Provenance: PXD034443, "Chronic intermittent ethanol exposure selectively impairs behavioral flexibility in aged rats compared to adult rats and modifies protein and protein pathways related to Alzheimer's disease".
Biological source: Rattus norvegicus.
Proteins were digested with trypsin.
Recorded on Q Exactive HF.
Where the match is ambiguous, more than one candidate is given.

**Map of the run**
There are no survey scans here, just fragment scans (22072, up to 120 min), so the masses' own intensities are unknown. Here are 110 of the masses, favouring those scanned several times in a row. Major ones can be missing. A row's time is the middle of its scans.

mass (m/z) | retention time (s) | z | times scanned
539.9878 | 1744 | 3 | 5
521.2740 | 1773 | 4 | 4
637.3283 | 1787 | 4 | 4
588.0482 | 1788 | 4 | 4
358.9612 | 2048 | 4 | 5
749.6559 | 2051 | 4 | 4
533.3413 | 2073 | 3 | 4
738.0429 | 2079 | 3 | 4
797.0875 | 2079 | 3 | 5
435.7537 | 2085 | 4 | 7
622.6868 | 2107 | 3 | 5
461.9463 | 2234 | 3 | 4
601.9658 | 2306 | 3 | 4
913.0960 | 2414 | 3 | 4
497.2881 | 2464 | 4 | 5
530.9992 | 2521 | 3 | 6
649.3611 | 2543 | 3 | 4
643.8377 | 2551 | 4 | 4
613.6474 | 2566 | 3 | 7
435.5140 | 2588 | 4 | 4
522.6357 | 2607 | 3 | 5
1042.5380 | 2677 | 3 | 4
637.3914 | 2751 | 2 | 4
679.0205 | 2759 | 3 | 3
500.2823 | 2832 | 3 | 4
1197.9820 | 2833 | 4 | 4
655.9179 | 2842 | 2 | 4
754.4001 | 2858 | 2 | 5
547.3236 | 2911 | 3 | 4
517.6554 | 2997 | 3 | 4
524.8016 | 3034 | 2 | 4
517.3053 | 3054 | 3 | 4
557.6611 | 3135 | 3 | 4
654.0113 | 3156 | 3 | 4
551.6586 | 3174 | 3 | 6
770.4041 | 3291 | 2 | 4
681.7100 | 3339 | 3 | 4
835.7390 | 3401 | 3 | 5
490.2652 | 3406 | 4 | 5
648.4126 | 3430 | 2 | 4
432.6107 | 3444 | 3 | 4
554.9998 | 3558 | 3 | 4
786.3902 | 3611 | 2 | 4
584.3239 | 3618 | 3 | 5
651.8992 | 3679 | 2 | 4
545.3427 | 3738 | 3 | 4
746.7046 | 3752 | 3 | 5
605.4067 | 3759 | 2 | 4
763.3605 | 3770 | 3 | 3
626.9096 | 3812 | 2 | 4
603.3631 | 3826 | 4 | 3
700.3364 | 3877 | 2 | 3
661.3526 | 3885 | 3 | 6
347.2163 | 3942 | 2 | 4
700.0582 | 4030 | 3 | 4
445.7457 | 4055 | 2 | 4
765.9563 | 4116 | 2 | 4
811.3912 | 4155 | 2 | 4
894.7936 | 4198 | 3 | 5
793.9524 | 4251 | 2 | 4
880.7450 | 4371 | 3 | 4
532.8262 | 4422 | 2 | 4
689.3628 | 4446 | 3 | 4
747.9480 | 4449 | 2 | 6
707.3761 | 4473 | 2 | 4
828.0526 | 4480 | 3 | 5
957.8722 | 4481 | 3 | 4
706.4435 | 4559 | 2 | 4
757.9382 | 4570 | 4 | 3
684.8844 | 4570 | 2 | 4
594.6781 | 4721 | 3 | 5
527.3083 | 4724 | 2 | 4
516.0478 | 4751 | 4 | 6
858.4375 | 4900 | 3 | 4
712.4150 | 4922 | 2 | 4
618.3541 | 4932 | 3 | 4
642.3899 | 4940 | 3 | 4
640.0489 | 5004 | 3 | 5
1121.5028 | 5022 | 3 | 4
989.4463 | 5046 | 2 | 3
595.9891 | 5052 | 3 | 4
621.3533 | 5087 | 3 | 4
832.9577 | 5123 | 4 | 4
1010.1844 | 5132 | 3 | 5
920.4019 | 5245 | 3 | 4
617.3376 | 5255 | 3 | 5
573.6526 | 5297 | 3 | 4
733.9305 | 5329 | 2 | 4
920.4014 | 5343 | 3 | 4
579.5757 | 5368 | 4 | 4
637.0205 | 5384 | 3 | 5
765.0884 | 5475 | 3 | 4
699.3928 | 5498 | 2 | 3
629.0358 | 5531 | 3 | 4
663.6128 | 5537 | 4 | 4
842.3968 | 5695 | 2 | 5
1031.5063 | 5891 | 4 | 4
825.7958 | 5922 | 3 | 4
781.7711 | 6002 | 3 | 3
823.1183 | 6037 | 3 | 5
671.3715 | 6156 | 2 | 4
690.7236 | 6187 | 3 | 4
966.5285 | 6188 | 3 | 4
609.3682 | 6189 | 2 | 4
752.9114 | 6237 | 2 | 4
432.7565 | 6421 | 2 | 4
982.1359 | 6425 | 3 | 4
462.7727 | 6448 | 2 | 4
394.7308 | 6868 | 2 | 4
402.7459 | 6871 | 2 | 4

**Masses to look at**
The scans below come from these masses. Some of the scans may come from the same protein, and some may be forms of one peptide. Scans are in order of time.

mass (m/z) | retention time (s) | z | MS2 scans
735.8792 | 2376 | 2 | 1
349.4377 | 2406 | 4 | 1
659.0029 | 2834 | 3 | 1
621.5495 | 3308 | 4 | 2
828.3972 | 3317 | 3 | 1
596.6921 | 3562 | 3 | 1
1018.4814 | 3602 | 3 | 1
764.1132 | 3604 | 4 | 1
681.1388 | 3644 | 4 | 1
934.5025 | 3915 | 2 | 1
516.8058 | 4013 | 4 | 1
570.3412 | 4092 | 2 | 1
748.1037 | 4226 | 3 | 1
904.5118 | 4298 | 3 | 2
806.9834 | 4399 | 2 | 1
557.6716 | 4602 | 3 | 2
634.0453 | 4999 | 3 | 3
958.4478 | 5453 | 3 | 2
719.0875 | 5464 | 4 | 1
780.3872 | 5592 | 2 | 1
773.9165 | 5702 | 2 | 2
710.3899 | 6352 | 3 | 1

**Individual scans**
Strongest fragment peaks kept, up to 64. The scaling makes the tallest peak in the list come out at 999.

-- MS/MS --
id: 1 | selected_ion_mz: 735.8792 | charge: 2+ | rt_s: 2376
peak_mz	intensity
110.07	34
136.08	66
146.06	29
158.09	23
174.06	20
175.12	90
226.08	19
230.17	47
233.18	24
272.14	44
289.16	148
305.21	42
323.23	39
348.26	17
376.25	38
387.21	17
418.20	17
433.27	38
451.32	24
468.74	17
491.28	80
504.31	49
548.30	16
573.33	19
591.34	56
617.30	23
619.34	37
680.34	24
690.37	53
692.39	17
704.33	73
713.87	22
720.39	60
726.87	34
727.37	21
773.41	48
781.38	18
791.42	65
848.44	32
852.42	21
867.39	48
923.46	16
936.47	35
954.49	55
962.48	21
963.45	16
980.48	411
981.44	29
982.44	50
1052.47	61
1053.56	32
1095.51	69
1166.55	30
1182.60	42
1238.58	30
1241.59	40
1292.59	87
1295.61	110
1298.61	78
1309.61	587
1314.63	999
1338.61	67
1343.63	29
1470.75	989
Sequence: [TMTpro]-ADGAATYVENR
Est. probability: 0.99
Also possible: -
From: sphingosine kinase (Sphk2, A6JB73)
Annotation: 136.08: immonium Y, 158.09: y1-NH3, 175.12: y1, 272.14: y2-NH3, 289.16: y2, 305.21: intact tag, 348.26: a1, 376.25: b1, 418.20: y3, 491.28: b2, 548.30: b3, 591.34: a4, 619.34: b4, 680.34: y5, 690.37: b5, 726.87: prec-H2O++, 727.37: prec-NH3++, 773.41: b6-H2O, 781.38: y6, 791.42: b6, 852.42: y7, 923.46: y8, 936.47: b7-H2O, 954.49: b7, 963.45: y9-NH3, 980.48: y9, 1053.56: b8, 1095.51: y10, 1182.60: b9, 1470.75: prec

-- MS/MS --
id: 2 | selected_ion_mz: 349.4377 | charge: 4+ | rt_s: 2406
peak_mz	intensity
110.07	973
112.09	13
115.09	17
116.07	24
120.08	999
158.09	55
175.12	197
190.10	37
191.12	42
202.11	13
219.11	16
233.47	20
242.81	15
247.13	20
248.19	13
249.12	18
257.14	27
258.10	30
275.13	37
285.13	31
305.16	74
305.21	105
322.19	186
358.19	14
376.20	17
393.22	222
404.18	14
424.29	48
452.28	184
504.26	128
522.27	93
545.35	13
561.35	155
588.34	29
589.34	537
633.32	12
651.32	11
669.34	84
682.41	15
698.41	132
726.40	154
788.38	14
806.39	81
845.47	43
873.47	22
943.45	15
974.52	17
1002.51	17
Sequence: [TMTpro]-FHHFEAFR
Est. probability: 0.99
Also possible: -
From: Clavesin-2 (Clvs2, A6JUQ6)
Annotation: 110.07: immonium H, 112.09: immonium R-NH3, 120.08: immonium F, 158.09: y1-NH3, 175.12: y1, 191.12: int AF-CO, 219.11: int AF, 242.81: b3+++, 247.13: int HH-CO, 257.14: int HF-CO, 275.13: int HH, 285.13: int HF, 305.16: y2-NH3, 305.21: intact tag, 322.19: y2, 376.20: y3-NH3, 393.22: y3, 424.29: a1, 452.28: b1, 504.26: y4-H2O, 522.27: y4, 561.35: a2, 589.34: b2, 651.32: y5-H2O, 669.34: y5, 698.41: a3, 726.40: b3, 788.38: y6-H2O, 806.39: y6, 845.47: a4, 873.47: b4, 943.45: y7, 974.52: a5, 1002.51: b5

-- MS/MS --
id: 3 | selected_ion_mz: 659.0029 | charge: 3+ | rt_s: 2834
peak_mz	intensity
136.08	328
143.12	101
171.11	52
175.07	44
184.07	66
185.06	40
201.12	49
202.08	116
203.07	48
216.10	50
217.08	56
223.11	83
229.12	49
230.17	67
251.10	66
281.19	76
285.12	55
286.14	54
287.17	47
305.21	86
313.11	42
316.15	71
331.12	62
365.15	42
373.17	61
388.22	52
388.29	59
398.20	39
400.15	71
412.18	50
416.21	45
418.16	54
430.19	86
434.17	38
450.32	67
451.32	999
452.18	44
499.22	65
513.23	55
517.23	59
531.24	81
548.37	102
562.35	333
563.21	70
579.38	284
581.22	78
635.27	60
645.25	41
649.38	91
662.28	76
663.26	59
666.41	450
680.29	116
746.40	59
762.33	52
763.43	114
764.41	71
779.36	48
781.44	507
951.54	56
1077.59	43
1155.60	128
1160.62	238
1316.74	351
Sequence: YSNSEVVTGSGLDSQK[TMTpro]
Est. probability: 0.99
Also possible: -
From: Cytoplasmic FMR1-interacting protein (Cyfip2, A0A0G2JT63)
Annotation: 136.08: immonium Y, 143.12: int GL-CO, 171.11: int GL, 175.07: int DS-CO, 184.07: int SN-H2O, 185.06: int DS-H2O, 201.12: int VT, 202.08: int SN, 203.07: int DS, 216.10: int SQ, 217.08: int SE, 223.11: a2, 229.12: int EV, 251.10: b2, 286.14: int GLD, 305.21: intact tag, 313.11: int NSE-H2O, 316.15: int SEV, 331.12: int NSE, 365.15: b3, 373.17: int SGLD, 418.16: int SNSE, 430.19: int NSEV, 434.17: b4-H2O, 451.32: y1, 452.18: b4, 562.35: y2-NH3, 563.21: b5-H2O, 579.38: y2, 581.22: b5, 649.38: y3-NH3, 662.28: b6-H2O, 663.26: b6-NH3, 666.41: y3, 680.29: b6, 762.33: b7-NH3, 763.43: y4-H2O, 764.41: y4-NH3, 779.36: b7, 781.44: y4, 951.54: y6, 1077.59: y8-H2O

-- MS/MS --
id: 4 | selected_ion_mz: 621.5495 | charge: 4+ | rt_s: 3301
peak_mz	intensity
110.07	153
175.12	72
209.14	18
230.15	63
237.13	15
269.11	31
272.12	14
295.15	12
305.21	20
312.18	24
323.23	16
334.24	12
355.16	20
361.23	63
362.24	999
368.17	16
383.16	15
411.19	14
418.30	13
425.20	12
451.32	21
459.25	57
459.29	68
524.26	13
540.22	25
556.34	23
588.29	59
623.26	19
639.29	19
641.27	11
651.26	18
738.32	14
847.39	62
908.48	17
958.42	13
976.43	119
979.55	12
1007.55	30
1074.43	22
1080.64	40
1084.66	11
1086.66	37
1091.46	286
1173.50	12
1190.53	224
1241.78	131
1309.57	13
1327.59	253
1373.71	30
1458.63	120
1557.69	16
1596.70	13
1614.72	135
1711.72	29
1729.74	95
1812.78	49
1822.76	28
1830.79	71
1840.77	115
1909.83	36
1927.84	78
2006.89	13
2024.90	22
Sequence: [TMTpro]-GPPPTN[Deamidated]GVMHVDEC[Carbamidomethyl]VEFHR
Est. probability: 0.98
Also possible: -
From: Cytoplasmic FMR1-interacting protein (Cyfip2, A0A0G2JT63)
Annotation: 110.07: immonium H, 175.12: y1, 209.14: int HV-CO, 237.13: int HV, 269.11: int MH, 272.12: int N[Deamidated]GV, 295.15: y2-NH3, 305.21: intact tag, 312.18: y2, 334.24: a1, 362.24: b1, 368.17: int VMH, 411.19: int PPTN[Deamidated], 425.20: int GVMH, 459.25: y3, 459.29: b2, 556.34: b3, 588.29: y4, 847.39: y6, 908.48: b7-H2O, 958.42: y7-H2O, 976.43: y7, 1007.55: b8-H2O, 1074.43: y8-NH3, 1091.46: y8, 1173.50: y9-NH3, 1190.53: y9, 1309.57: y10-H2O, 1327.59: y10, 1458.63: y11, 1557.69: y12, 1596.70: y13-H2O, 1614.72: y13, 1711.72: y14-H2O, 1729.74: y14, 1812.78: y15-H2O, 1830.79: y15, 1909.83: y16-H2O, 1927.84: y16, 2006.89: y17-H2O

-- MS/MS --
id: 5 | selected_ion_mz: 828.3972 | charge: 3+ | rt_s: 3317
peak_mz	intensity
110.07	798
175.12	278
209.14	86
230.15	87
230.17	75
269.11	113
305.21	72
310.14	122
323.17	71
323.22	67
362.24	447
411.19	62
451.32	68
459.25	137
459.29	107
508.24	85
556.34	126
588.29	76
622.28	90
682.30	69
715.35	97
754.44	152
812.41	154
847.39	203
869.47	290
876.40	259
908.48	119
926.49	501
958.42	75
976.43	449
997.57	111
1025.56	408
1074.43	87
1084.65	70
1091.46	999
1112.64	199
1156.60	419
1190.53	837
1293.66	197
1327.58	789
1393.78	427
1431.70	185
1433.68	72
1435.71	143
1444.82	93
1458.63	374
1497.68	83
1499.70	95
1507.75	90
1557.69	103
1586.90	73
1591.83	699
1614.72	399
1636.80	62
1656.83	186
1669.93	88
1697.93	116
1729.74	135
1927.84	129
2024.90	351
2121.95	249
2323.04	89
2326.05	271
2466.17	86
Same neutral mass as scan 4, in a different charge state and at about the same time. Recurring here: scan 4's y8, y9, y10, y11, y12, y13, y14 and y16.
Sequence: [TMTpro]-GPPPTN[Deamidated]GVMHVDEC[Carbamidomethyl]VEFHR
Est. probability: 0.99
Also possible: -
From: Cytoplasmic FMR1-interacting protein (Cyfip2, A0A0G2JT63)
Annotation: 110.07: immonium H, 175.12: y1, 269.11: int MH, 305.21: intact tag, 362.24: b1, 411.19: int PPTN[Deamidated], 459.25: y3, 459.29: b2, 508.24: int PPPTN[Deamidated], 556.34: b3, 588.29: y4, 754.44: b5, 847.39: y6, 869.47: b6, 908.48: b7-H2O, 926.49: b7, 958.42: y7-H2O, 976.43: y7, 997.57: a8, 1025.56: b8, 1074.43: y8-NH3, 1091.46: y8, 1156.60: b9, 1190.53: y9, 1293.66: b10, 1327.58: y10, 1458.63: y11, 1507.75: b12, 1557.69: y12, 1614.72: y13, 1636.80: b13, 1729.74: y14, 1927.84: y16, 2121.95: y18

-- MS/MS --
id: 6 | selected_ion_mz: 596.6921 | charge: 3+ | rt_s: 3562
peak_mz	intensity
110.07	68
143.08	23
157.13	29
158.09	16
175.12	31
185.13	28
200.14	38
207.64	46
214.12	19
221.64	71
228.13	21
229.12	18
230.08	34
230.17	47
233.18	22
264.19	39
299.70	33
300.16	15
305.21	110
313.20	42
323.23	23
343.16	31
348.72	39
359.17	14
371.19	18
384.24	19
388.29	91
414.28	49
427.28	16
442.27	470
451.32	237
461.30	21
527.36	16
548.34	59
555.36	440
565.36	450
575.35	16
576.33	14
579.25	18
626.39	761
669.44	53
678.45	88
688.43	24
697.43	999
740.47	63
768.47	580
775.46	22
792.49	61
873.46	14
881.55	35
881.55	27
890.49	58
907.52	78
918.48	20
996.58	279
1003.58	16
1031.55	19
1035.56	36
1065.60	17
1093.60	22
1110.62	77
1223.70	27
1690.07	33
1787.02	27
Sequence: [TMTpro]-HLAAALDNLNK[TMTpro]
Est. probability: 0.99
Also possible: -
From: WASH complex subunit 5 (Washc5, A0A8I6AFP0)
Annotation: 110.07: immonium H, 143.08: int AA, 157.13: int LA-CO, 185.13: int LA, 200.14: int NL-CO, 214.12: int AAA, 221.64: b1++, 228.13: int NL, 229.12: int LD, 230.08: int DN, 300.16: int ALD, 305.21: intact tag, 343.16: int LDN, 371.19: int AALD, 414.28: a1, 442.27: b1, 451.32: y1, 527.36: a2, 548.34: y2-NH3, 555.36: b2, 565.36: y2, 626.39: b3, 669.44: a4, 678.45: y3, 697.43: b4, 740.47: a5, 768.47: b5, 775.46: y4-NH3, 792.49: y4, 881.55: b6, 890.49: y5-NH3, 907.52: y5, 996.58: b7, 1003.58: y6-NH3, 1093.60: b8-NH3, 1110.62: b8, 1223.70: b9

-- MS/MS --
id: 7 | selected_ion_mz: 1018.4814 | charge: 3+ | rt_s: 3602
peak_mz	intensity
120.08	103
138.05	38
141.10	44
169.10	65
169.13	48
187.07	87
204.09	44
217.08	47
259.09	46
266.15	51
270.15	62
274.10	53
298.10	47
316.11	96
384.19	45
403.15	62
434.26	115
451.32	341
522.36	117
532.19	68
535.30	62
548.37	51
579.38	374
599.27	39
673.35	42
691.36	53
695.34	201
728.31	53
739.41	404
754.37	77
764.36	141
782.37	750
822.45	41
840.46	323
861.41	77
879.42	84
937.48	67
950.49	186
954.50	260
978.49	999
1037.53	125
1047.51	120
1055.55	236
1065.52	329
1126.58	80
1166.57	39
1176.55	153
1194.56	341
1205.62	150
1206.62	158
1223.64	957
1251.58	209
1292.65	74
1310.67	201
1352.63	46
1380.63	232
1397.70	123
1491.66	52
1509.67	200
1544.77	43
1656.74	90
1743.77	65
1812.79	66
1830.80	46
Sequence: [TMTpro]-ETC[Carbamidomethyl]SPVSEGEEFSSPATNTC[Carbamidomethyl]GAK[TMTpro]
Est. probability: 0.99
Also possible: -
From: Solute carrier family 7, member 14 (Slc7a14, D3ZSU3)
Annotation: 120.08: immonium F, 141.10: int PA-CO, 169.10: int PA, 187.07: int EG, 217.08: int SE, 259.09: int EE, 270.15: int PAT, 274.10: int SEG, 298.10: int EGE-H2O, 316.11: int EGE, 384.19: int PATN, 403.15: int SEGE, 434.26: b1, 451.32: y1, 522.36: y2, 535.30: b2, 579.38: y3, 599.27: int PVSEGE, 695.34: b3, 739.41: y4, 754.37: a4, 764.36: b4-H2O, 782.37: b4, 822.45: y5-H2O, 840.46: y5, 861.41: b5-H2O, 879.42: b5, 937.48: y6-NH3, 950.49: a6, 954.50: y6, 978.49: b6, 1037.53: a7, 1047.51: b7-H2O, 1055.55: y7, 1065.52: b7, 1126.58: y8, 1166.57: a8, 1176.55: b8-H2O, 1194.56: b8, 1205.62: y9-H2O, 1206.62: y9-NH3, 1223.64: y9, 1251.58: b9, 1292.65: y10-H2O, 1310.67: y10, 1352.63: a10, 1380.63: b10, 1397.70: y11, 1491.66: b11-H2O, 1509.67: b11, 1544.77: y12, 1656.74: b12, 1743.77: b13, 1812.79: b14-H2O, 1830.80: b14

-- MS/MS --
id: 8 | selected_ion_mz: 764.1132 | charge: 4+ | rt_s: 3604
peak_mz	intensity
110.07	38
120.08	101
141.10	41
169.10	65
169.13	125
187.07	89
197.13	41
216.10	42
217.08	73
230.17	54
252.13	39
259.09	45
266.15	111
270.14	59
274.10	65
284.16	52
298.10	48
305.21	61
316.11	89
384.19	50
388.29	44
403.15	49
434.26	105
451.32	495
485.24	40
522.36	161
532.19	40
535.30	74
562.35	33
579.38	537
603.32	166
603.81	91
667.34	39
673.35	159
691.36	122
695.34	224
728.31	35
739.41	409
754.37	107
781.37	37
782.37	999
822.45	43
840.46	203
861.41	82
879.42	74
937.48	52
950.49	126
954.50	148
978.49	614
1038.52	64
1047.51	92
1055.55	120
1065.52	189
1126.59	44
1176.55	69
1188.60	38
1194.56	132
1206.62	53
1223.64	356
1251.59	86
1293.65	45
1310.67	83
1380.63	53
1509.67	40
The same neutral mass as scan 7, at another charge and at about the same time. The peaks in common include scan 7's y3, y4, y5, y6, y7, y8, y9 and y10.
Sequence: [TMTpro]-ETC[Carbamidomethyl]SPVSEGEEFSSPATNTC[Carbamidomethyl]GAK[TMTpro]
Est. probability: 0.99
Also possible: -
From: Solute carrier family 7, member 14 (Slc7a14, D3ZSU3)
Annotation: 120.08: immonium F, 141.10: int PA-CO, 169.10: int PA, 169.13: int PV-CO, 187.07: int EG, 197.13: int PV, 216.10: int TN, 217.08: int SE, 252.13: int PAT-H2O, 259.09: int EE, 266.15: int SPV-H2O, 270.14: int PAT, 274.10: int SEG, 284.16: int SPV, 298.10: int EGE-H2O, 305.21: intact tag, 316.11: int EGE, 384.19: int PATN, 403.15: int SEGE, 434.26: b1, 451.32: y1, 485.24: int PATNT, 522.36: y2, 535.30: b2, 562.35: y3-NH3, 579.38: y3, 603.32: y9-H2O++, 603.81: y9-NH3++, 667.34: a3, 695.34: b3, 739.41: y4, 754.37: a4, 782.37: b4, 822.45: y5-H2O, 840.46: y5, 861.41: b5-H2O, 879.42: b5, 937.48: y6-NH3, 950.49: a6, 954.50: y6, 978.49: b6, 1038.52: y7-NH3, 1047.51: b7-H2O, 1055.55: y7, 1065.52: b7, 1126.59: y8, 1176.55: b8-H2O, 1194.56: b8, 1206.62: y9-NH3, 1223.64: y9, 1251.59: b9, 1293.65: y10-NH3, 1310.67: y10, 1380.63: b10, 1509.67: b11

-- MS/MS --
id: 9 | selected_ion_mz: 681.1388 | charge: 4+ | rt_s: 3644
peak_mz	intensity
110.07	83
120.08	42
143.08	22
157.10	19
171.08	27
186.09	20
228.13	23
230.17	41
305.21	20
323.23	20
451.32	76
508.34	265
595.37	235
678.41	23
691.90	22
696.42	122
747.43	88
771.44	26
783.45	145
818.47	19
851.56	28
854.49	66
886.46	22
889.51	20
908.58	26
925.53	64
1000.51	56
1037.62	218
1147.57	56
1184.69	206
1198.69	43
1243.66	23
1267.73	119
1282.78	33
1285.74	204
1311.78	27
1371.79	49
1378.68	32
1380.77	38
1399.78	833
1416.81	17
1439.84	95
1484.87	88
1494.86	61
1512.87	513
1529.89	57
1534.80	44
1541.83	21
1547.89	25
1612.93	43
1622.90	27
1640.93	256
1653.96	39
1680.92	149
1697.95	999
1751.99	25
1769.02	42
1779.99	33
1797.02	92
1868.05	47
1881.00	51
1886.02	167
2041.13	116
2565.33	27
Sequence: [TMTpro]-NK[TMTpro]GEFTNLQGVAASTSGK[TMTpro]
Est. probability: 0.99
Also possible: -
From: Tripartite motif-containing protein 2 (Trim2, D3ZQG6)
Annotation: 120.08: immonium F, 143.08: int AA, 157.10: int GV, 186.09: int QG, 228.13: int NL, 305.21: intact tag, 451.32: y1, 508.34: y2, 595.37: y3, 678.41: y4-H2O, 696.42: y4, 783.45: y5, 851.56: b2, 854.49: y6, 908.58: b3, 925.53: y7, 1037.62: b4, 1184.69: b5, 1267.73: b6-H2O, 1285.74: b6, 1371.79: a7, 1399.78: b7, 1484.87: a8, 1494.86: b8-H2O, 1512.87: b8, 1612.93: a9, 1622.90: b9-H2O, 1640.93: b9, 1680.92: b10-NH3, 1697.95: b10, 1769.02: a11, 1779.99: b11-NH3, 1797.02: b11, 1868.05: b12

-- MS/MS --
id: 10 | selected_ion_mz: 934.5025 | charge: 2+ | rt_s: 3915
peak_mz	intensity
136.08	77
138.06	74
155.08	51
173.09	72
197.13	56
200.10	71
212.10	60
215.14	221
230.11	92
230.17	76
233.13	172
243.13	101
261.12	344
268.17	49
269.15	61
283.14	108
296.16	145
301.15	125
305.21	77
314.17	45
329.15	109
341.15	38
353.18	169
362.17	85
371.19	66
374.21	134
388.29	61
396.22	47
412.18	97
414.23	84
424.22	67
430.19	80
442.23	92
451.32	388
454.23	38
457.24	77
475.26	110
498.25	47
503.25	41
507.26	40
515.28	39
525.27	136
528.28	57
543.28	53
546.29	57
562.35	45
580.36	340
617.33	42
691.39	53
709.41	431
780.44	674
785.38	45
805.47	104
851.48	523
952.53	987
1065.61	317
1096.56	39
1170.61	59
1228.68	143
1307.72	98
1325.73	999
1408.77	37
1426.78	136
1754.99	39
Sequence: EIAGATPYITAAEEK[TMTpro]
Est. probability: 0.99
Also possible: -
From: MICOS complex subunit Mic60 (Immt, Q3KR86)
Annotation: 136.08: immonium Y, 155.08: int AT-H2O, 173.09: int AT, 200.10: int AGA, 212.10: int GAT-H2O, 215.14: a2, 230.11: int GAT, 233.13: int PY-CO, 243.13: b2, 261.12: int PY, 296.16: b3-H2O, 301.15: int AGAT, 305.21: intact tag, 314.17: b3, 353.18: b4-H2O, 362.17: int TPY, 371.19: b4, 374.21: int PYI, 414.23: a5, 424.22: b5-H2O, 442.23: b5, 451.32: y1, 475.26: int TPYI, 515.28: a6, 525.27: b6-H2O, 543.28: b6, 546.29: int PYITA, 562.35: y2-H2O, 580.36: y2, 617.33: int PYITAA, 691.39: y3-H2O, 709.41: y3, 780.44: y4, 785.38: b8-H2O, 851.48: y5, 952.53: y6, 1065.61: y7, 1228.68: y8, 1307.72: y9-H2O, 1325.73: y9, 1408.77: y10-H2O, 1426.78: y10

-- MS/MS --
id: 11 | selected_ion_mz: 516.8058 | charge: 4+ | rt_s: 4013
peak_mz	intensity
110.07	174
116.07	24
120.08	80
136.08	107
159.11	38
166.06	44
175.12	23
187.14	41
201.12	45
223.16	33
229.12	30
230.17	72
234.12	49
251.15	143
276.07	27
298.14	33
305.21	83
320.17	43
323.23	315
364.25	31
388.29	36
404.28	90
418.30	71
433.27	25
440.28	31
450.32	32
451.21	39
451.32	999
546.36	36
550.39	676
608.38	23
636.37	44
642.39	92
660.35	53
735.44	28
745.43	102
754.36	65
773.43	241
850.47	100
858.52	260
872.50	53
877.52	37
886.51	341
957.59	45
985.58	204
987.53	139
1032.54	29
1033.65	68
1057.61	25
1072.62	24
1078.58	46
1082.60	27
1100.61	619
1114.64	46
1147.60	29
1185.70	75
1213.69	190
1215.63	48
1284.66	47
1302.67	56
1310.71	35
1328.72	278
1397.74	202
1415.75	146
Sequence: [TMTpro]-LHSMIVDLDSVVK[TMTpro]
Est. probability: 0.99
Also possible: -
From: MICOS complex subunit Mic60 (Immt, Q3KR86)
Annotation: 110.07: immonium H, 201.12: int DL-CO, 229.12: int DL, 305.21: intact tag, 418.30: b1, 451.32: y1, 550.39: y2, 642.39: b3, 745.43: a4, 773.43: b4, 858.52: a5, 886.51: b5, 957.59: a6, 985.58: b6, 1072.62: a7, 1082.60: b7-H2O, 1100.61: b7, 1185.70: a8, 1213.69: b8, 1310.71: b9-H2O, 1328.72: b9, 1397.74: b10-H2O, 1415.75: b10

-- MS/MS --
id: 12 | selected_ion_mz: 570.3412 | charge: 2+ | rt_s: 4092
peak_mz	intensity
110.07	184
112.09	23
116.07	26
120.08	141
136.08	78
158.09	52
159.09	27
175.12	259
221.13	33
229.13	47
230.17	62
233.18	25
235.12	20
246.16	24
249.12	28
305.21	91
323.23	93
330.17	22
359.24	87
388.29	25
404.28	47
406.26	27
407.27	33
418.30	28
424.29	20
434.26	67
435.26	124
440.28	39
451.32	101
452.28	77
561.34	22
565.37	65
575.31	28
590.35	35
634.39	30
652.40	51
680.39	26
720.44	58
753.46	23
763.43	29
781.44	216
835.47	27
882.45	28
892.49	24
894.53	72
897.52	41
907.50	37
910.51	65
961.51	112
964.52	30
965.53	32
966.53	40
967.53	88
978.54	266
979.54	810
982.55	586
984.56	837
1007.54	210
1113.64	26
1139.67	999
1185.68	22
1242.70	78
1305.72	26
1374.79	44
Sequence: [TMTpro]-FISELAR
Est. probability: 0.99
Also possible: -
From: Cytoplasmic FMR1-interacting protein (Cyfip2, A0A0G2JT63)
Annotation: 112.09: immonium R-NH3, 120.08: immonium F, 158.09: y1-NH3, 175.12: y1, 229.13: y2-NH3, 246.16: y2, 305.21: intact tag, 359.24: y3, 424.29: a1, 452.28: b1, 561.34: prec-H2O++, 565.37: b2, 575.31: y5, 634.39: b3-H2O, 652.40: b3, 763.43: b4-H2O, 781.44: b4, 894.53: b5, 1139.67: prec

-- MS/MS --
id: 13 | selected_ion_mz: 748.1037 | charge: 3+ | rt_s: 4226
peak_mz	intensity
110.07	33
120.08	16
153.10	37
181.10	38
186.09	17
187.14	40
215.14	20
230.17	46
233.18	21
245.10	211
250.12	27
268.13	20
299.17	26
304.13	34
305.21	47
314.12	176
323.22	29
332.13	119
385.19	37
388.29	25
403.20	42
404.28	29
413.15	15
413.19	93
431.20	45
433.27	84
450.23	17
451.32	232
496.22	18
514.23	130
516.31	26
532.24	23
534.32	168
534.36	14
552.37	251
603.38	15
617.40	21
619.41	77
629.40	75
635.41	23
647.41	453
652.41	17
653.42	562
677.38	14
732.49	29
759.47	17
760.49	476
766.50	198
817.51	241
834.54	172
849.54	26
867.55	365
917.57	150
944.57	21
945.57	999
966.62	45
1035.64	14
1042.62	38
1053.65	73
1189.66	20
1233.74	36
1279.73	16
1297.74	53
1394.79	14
Sequence: [TMTpro]-QTIIGQPM[Oxidation]SVTITTK[TMTpro]
Est. probability: 0.99
Also possible: -
From: Tripartite motif-containing protein 2 (Trim2, D3ZQG6)
Annotation: 186.09: int GQ, 187.14: int TI-CO, 215.14: int TI, 245.10: int PM[Oxidation], 299.17: int IGQ, 305.21: intact tag, 314.12: int PM[Oxidation]S-H2O, 332.13: int PM[Oxidation]S, 431.20: int PM[Oxidation]SV, 433.27: b1, 451.32: y1, 516.31: b2-H2O, 532.24: int PM[Oxidation]SVT, 534.32: b2, 534.36: y2-H2O, 552.37: y2, 619.41: a3, 629.40: b3-H2O, 635.41: y3-H2O, 647.41: b3, 653.42: y3, 732.49: a4, 760.49: b4, 766.50: y4, 817.51: b5, 849.54: y5-H2O, 867.55: y5, 917.57: a6, 945.57: b6, 966.62: y6, 1035.64: y7-H2O, 1042.62: b7, 1053.65: y7, 1189.66: b8, 1233.74: y9-CH4SO, 1279.73: y9-H2O, 1297.74: y9

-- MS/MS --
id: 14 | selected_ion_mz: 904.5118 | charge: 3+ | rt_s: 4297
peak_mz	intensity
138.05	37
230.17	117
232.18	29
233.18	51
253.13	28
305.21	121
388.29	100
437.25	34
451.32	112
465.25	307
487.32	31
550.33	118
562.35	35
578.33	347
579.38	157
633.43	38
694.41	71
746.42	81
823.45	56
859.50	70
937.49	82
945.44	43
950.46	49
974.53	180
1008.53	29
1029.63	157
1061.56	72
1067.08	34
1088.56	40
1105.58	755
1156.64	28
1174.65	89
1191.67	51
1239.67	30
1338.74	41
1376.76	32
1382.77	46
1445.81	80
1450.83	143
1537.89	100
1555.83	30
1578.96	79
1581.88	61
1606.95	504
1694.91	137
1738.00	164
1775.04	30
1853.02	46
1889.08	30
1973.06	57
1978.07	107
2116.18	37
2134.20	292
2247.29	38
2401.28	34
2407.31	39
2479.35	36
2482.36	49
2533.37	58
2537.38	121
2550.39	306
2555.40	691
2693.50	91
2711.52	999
Sequence: [TMTpro]-C[Carbamidomethyl]IPALDSLK[TMTpro]PANEDQK[TMTpro]
Est. probability: 0.99
Also possible: -
From: 60 kDa heat shock protein, mitochondrial (Hspd1, P63039)
Annotation: 305.21: intact tag, 437.25: a1, 451.32: y1, 465.25: b1, 550.33: a2, 562.35: y2-NH3, 578.33: b2, 579.38: y2, 633.43: int SLK[TMTpro], 694.41: y3, 746.42: b4, 823.45: y4, 859.50: b5, 937.49: y5, 974.53: b6, 1008.53: y6, 1061.56: b7, 1067.08: b14++, 1088.56: y7-NH3, 1105.58: y7, 1156.64: b8-H2O, 1174.65: b8, 1537.89: y8, 1578.96: a9, 1606.95: b9, 1738.00: y10, 1775.04: b11, 1853.02: y11, 1889.08: b12, 2116.18: y14-H2O, 2134.20: y14, 2247.29: y15, 2711.52: prec

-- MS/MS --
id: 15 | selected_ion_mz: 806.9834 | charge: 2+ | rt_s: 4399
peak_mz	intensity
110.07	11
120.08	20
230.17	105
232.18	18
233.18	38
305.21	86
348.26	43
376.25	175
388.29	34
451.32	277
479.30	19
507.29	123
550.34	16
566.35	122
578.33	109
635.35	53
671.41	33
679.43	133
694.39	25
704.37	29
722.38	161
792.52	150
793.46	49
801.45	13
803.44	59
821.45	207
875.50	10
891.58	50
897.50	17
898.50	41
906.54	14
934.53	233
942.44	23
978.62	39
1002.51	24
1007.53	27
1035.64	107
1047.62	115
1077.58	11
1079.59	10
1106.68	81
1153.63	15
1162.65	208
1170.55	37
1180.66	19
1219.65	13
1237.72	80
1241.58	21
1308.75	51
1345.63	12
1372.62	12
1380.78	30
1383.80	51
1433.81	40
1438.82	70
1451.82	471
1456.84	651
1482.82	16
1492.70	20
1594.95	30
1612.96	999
Sequence: [TMTpro]-AMAGSVLLDK[TMTpro]
Est. probability: 0.99
Also possible: -
From: Cytoplasmic FMR1-interacting protein (Cyfip2, A0A0G2JT63)
Annotation: 305.21: intact tag, 348.26: a1, 376.25: b1, 451.32: y1, 479.30: a2, 507.29: b2, 550.34: a3, 566.35: y2, 578.33: b3, 635.35: b4, 679.43: y3, 694.39: a5, 704.37: b5-H2O, 722.38: b5, 792.52: y4, 793.46: a6, 803.44: b6-H2O, 821.45: b6, 891.58: y5, 906.54: a7, 934.53: b7, 978.62: y6, 1035.64: y7, 1047.62: b8, 1106.68: y8, 1162.65: b9, 1237.72: y9, 1612.96: prec

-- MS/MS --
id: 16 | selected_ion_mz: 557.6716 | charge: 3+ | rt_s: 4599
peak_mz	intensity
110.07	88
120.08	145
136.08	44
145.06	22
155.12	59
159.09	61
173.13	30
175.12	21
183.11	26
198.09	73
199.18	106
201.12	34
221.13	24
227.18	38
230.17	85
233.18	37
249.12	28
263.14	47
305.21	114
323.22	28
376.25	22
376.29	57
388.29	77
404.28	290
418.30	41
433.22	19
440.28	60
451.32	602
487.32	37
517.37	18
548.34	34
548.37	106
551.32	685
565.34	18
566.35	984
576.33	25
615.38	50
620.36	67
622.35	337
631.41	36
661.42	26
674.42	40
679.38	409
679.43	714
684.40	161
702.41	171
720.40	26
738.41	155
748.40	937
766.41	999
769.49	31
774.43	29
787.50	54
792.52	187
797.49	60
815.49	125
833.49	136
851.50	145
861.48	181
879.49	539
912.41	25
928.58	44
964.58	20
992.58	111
Sequence: [TMTpro]-VM[Oxidation]AGSLLLDK[TMTpro]
Est. probability: 0.99
Also possible: -
From: a variant or close relative of Cytoplasmic FMR1-interacting protein (Cyfip2, A0A0G2JT63)
Annotation: 145.06: int GS, 173.13: int SL-CO, 183.11: int SL-H2O, 199.18: int LL-CO, 201.12: int SL, 227.18: int LL, 305.21: intact tag, 376.29: a1, 404.28: b1, 451.32: y1, 487.32: b2-CH4SO, 548.34: y2-H2O, 551.32: b2, 566.35: y2, 615.38: b4-CH4SO, 622.35: b3, 661.42: y3-H2O, 679.38: b4, 679.43: y3, 702.41: b5-CH4SO, 738.41: a5, 748.40: b5-H2O, 766.41: b5, 792.52: y4, 815.49: b6-CH4SO, 851.50: a6, 861.48: b6-H2O, 879.49: b6, 928.58: b7-CH4SO, 964.58: a7, 992.58: b7

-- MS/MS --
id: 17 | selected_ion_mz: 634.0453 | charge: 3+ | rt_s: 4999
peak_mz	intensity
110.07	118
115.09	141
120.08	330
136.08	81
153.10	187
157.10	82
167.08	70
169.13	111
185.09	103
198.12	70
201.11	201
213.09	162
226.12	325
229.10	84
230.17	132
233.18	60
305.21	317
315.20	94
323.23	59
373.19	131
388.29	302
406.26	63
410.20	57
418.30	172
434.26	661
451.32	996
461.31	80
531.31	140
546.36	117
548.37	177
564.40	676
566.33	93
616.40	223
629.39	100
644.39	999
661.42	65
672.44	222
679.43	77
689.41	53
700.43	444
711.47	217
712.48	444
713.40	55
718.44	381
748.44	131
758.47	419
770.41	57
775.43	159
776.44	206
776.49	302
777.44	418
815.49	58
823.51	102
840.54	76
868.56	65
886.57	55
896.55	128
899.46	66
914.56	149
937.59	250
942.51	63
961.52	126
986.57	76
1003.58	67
Sequence: no peptide assigned

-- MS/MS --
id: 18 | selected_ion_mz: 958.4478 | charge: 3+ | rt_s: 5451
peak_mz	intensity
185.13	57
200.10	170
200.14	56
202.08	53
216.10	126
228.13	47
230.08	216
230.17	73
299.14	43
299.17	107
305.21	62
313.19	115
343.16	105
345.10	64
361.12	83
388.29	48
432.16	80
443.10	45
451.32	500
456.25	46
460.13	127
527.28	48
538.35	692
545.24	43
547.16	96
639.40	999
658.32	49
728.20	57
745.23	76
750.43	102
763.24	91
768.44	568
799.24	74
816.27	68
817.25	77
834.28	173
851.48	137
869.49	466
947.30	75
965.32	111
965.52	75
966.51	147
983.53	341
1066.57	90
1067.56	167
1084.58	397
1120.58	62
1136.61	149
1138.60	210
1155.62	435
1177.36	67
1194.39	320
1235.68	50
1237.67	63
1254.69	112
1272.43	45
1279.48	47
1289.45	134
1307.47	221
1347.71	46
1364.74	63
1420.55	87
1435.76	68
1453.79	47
Sequence: NDDDSSEAMNDILAQVATNTETSK[TMTpro]
Est. probability: 0.99
Also possible: -
From: AP-1 complex subunit gamma (Ap1g1, A0A8I5Y697)
Annotation: 185.13: int LA, 200.10: int AQ, 200.14: int QV-CO, 202.08: a2, 216.10: int TN, 228.13: int QV, 230.08: b2, 299.17: int AQV, 305.21: intact tag, 313.19: int LAQ, 343.16: int NDI, 345.10: b3, 361.12: int MND, 432.16: int AMND, 443.10: b4-NH3, 451.32: y1, 456.25: int NDIL, 460.13: b4, 538.35: y2, 547.16: b5, 639.40: y3, 745.23: b7-H2O, 750.43: y4-H2O, 763.24: b7, 768.44: y4, 816.27: b8-H2O, 817.25: b8-NH3, 834.28: b8, 851.48: y5-H2O, 869.49: y5, 965.32: b9, 965.52: y6-H2O, 966.51: y6-NH3, 983.53: y6, 1066.57: y7-H2O, 1067.56: y7-NH3, 1084.58: y7, 1120.58: y18++, 1138.60: y8-NH3, 1155.62: y8, 1177.36: b11-NH3, 1194.39: b11, 1237.67: y9-NH3, 1254.69: y9, 1279.48: a12, 1289.45: b12-H2O, 1307.47: b12, 1364.74: y10-H2O, 1420.55: b13, 1435.76: y11-H2O, 1453.79: y11

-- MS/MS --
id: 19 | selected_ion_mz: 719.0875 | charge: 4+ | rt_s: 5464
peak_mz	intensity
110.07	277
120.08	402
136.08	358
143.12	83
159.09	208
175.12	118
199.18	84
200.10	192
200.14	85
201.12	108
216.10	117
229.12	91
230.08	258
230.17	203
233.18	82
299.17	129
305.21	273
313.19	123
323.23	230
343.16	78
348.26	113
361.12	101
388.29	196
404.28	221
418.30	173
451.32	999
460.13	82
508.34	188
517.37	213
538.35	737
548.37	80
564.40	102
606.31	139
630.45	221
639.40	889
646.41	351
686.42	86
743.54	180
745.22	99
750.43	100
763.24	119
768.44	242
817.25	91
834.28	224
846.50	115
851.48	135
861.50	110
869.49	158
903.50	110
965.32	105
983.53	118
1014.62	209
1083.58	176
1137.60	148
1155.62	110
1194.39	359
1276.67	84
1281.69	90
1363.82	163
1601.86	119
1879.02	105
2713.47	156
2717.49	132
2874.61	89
The same neutral mass as scan 18, in a different charge state and at about the same time. Recurring here: scan 18's b11, y1, y2, y3, y4, y5, y6 and y8.
Sequence: NDDDSSEAMNDILAQVATNTETSK[TMTpro]
Est. probability: 0.99
Also possible: -
From: AP-1 complex subunit gamma (Ap1g1, A0A8I5Y697)
Annotation: 200.10: int AQ, 201.12: int DI-CO, 216.10: int TN, 229.12: int DI, 230.08: b2, 299.17: int AQV, 305.21: intact tag, 313.19: int LAQ, 343.16: int NDI, 361.12: int MND, 451.32: y1, 460.13: b4, 538.35: y2, 639.40: y3, 745.22: b7-H2O, 750.43: y4-H2O, 763.24: b7, 768.44: y4, 817.25: b8-NH3, 834.28: b8, 851.48: y5-H2O, 869.49: y5, 965.32: b9, 983.53: y6, 1137.60: y8-H2O, 1155.62: y8, 1194.39: b11

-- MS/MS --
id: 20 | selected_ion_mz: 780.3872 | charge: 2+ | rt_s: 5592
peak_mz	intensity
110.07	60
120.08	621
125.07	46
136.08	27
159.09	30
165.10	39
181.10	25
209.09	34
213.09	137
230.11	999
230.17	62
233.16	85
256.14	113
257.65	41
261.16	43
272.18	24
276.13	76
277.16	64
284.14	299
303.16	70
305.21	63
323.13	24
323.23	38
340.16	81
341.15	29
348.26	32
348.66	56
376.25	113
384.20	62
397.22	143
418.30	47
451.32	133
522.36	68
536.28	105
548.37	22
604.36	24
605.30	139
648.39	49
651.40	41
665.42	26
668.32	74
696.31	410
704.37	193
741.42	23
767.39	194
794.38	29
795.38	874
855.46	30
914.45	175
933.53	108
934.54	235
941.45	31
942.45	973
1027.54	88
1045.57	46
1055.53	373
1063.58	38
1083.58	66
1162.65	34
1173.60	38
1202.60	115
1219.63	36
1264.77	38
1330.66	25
Sequence: [TMTpro]-AC[Carbamidomethyl]C[Carbamidomethyl]VFIFQPN
Est. probability: 0.99
Also possible: -
From: Tripartite motif-containing protein 2 (Trim2, D3ZQG6)
Annotation: 120.08: immonium F, 213.09: y2-NH3, 230.11: y2, 233.16: int FI-CO, 261.16: int FI, 276.13: int FQ, 305.21: intact tag, 340.16: y3-H2O, 341.15: y3-NH3, 348.26: a1, 376.25: b1, 536.28: b2, 668.32: a3, 696.31: b3, 767.39: a4, 795.38: b4, 914.45: a5, 942.45: b5, 1027.54: a6, 1055.53: b6, 1202.60: b7, 1330.66: b8

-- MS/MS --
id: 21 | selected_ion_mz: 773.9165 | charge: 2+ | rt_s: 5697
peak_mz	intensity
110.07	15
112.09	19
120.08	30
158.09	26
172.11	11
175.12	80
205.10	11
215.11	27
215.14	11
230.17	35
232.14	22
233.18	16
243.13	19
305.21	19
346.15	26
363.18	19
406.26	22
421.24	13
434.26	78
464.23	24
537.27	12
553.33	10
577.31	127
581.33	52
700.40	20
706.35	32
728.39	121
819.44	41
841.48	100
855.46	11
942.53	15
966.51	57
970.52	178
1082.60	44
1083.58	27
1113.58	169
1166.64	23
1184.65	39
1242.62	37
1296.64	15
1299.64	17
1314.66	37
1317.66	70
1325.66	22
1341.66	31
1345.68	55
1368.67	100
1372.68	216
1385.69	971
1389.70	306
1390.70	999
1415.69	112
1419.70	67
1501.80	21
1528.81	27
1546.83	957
Sequence: [TMTpro]-EFFLELTMGR
Est. probability: 0.99
Also possible: -
From: Cytoplasmic FMR1-interacting protein (Cyfip2, A0A0G2JT63)
Annotation: 112.09: immonium R-NH3, 120.08: immonium F, 158.09: y1-NH3, 175.12: y1, 215.11: y2-NH3, 232.14: y2, 305.21: intact tag, 346.15: y3-NH3, 363.18: y3, 406.26: a1, 434.26: b1, 464.23: y4, 537.27: int FFLE, 553.33: a2, 577.31: y5, 581.33: b2, 700.40: a3, 706.35: y6, 728.39: b3, 819.44: y7, 841.48: b4, 942.53: a5, 966.51: y8, 970.52: b5, 1113.58: y9, 1166.64: b7-H2O, 1184.65: b7, 1546.83: prec

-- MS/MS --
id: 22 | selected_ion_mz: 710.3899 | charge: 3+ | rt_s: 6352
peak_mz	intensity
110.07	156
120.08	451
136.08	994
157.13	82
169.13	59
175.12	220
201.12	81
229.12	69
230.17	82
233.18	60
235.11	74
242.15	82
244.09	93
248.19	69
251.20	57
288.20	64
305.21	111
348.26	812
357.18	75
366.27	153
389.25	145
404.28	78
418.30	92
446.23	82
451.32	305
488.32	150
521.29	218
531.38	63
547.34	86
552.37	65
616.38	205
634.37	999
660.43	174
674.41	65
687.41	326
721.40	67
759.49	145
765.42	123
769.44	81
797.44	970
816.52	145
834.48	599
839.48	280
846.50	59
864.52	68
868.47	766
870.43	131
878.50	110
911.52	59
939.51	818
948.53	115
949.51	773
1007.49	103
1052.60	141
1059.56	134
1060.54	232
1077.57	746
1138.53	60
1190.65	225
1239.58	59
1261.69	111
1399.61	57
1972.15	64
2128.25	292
Sequence: [TMTpro]-N[Deamidated]TIYAALQDFAQVTLR
Est. probability: 0.95
Also possible: -
From: Cytoplasmic FMR1-interacting protein (Cyfip2, A0A0G2JT63)
Annotation: 120.08: immonium F, 136.08: immonium Y, 175.12: y1, 201.12: int VT, 235.11: int YA, 242.15: int LQ, 244.09: int QD, 288.20: y2, 305.21: intact tag, 357.18: int LQD, 389.25: y3, 488.32: y4, 521.29: b2, 616.38: y5, 634.37: b3, 687.41: y6, 769.44: a4, 797.44: b4, 834.48: y7, 868.47: b5, 911.52: a6, 939.51: b6, 949.51: y8, 1052.60: b7, 1059.56: y9-H2O, 1060.54: y9-NH3, 1077.57: y9, 1190.65: y10, 1261.69: y11

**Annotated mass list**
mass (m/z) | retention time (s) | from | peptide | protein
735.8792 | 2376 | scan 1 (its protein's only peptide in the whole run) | [TMTpro]-ADGAATYVENR | Sphk2 (rests on one peptide)
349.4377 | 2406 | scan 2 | [TMTpro]-FHHFEAFR | Clvs2
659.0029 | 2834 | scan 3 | YSNSEVVTGSGLDSQK[TMTpro] | Cyfip2
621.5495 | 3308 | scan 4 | [TMTpro]-GPPPTN[Deamidated]GVMHVDEC[Carbamidomethyl]VEFHR | Cyfip2
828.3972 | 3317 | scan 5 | [TMTpro]-GPPPTN[Deamidated]GVMHVDEC[Carbamidomethyl]VEFHR | Cyfip2
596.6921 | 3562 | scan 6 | [TMTpro]-HLAAALDNLNK[TMTpro] | Washc5
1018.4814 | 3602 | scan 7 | [TMTpro]-ETC[Carbamidomethyl]SPVSEGEEFSSPATNTC[Carbamidomethyl]GAK[TMTpro] | Slc7a14
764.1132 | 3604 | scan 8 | [TMTpro]-ETC[Carbamidomethyl]SPVSEGEEFSSPATNTC[Carbamidomethyl]GAK[TMTpro] | Slc7a14
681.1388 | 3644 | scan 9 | [TMTpro]-NK[TMTpro]GEFTNLQGVAASTSGK[TMTpro] | Trim2
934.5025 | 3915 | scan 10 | EIAGATPYITAAEEK[TMTpro] | Immt
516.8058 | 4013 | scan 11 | [TMTpro]-LHSMIVDLDSVVK[TMTpro] | Immt
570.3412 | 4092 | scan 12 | [TMTpro]-FISELAR | Cyfip2
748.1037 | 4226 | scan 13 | [TMTpro]-QTIIGQPM[Oxidation]SVTITTK[TMTpro] | Trim2
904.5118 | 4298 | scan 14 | [TMTpro]-C[Carbamidomethyl]IPALDSLK[TMTpro]PANEDQK[TMTpro] | Hspd1
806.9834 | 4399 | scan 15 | [TMTpro]-AMAGSVLLDK[TMTpro] | Cyfip2
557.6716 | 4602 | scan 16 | [TMTpro]-VM[Oxidation]AGSLLLDK[TMTpro] | a variant or close relative of Cyfip2
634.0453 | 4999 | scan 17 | unlabelled | -
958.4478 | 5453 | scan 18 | NDDDSSEAMNDILAQVATNTETSK[TMTpro] | Ap1g1
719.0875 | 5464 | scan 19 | NDDDSSEAMNDILAQVATNTETSK[TMTpro] | Ap1g1
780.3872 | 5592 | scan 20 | [TMTpro]-AC[Carbamidomethyl]C[Carbamidomethyl]VFIFQPN | Trim2
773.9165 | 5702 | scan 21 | [TMTpro]-EFFLELTMGR | Cyfip2
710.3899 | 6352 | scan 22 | [TMTpro]-N[Deamidated]TIYAALQDFAQVTLR | Cyfip2

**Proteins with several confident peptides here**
- Scans 3, 4, 5, 12, 15, 16, 21 and 22: 7 peptides of Cytoplasmic FMR1-interacting protein (Cyfip2, A0A0G2JT63) or of its close relatives.
- Scans 9, 13 and 20: 3 peptides of Tripartite motif-containing protein 2 (Trim2, D3ZQG6). These scans cover residues 337-351, 482-499 and 596-605 of its 744 residues.
- Scans 10 and 11: 2 peptides of MICOS complex subunit Mic60 (Immt, Q3KR86). These scans cover residues 268-295 of its 609 residues.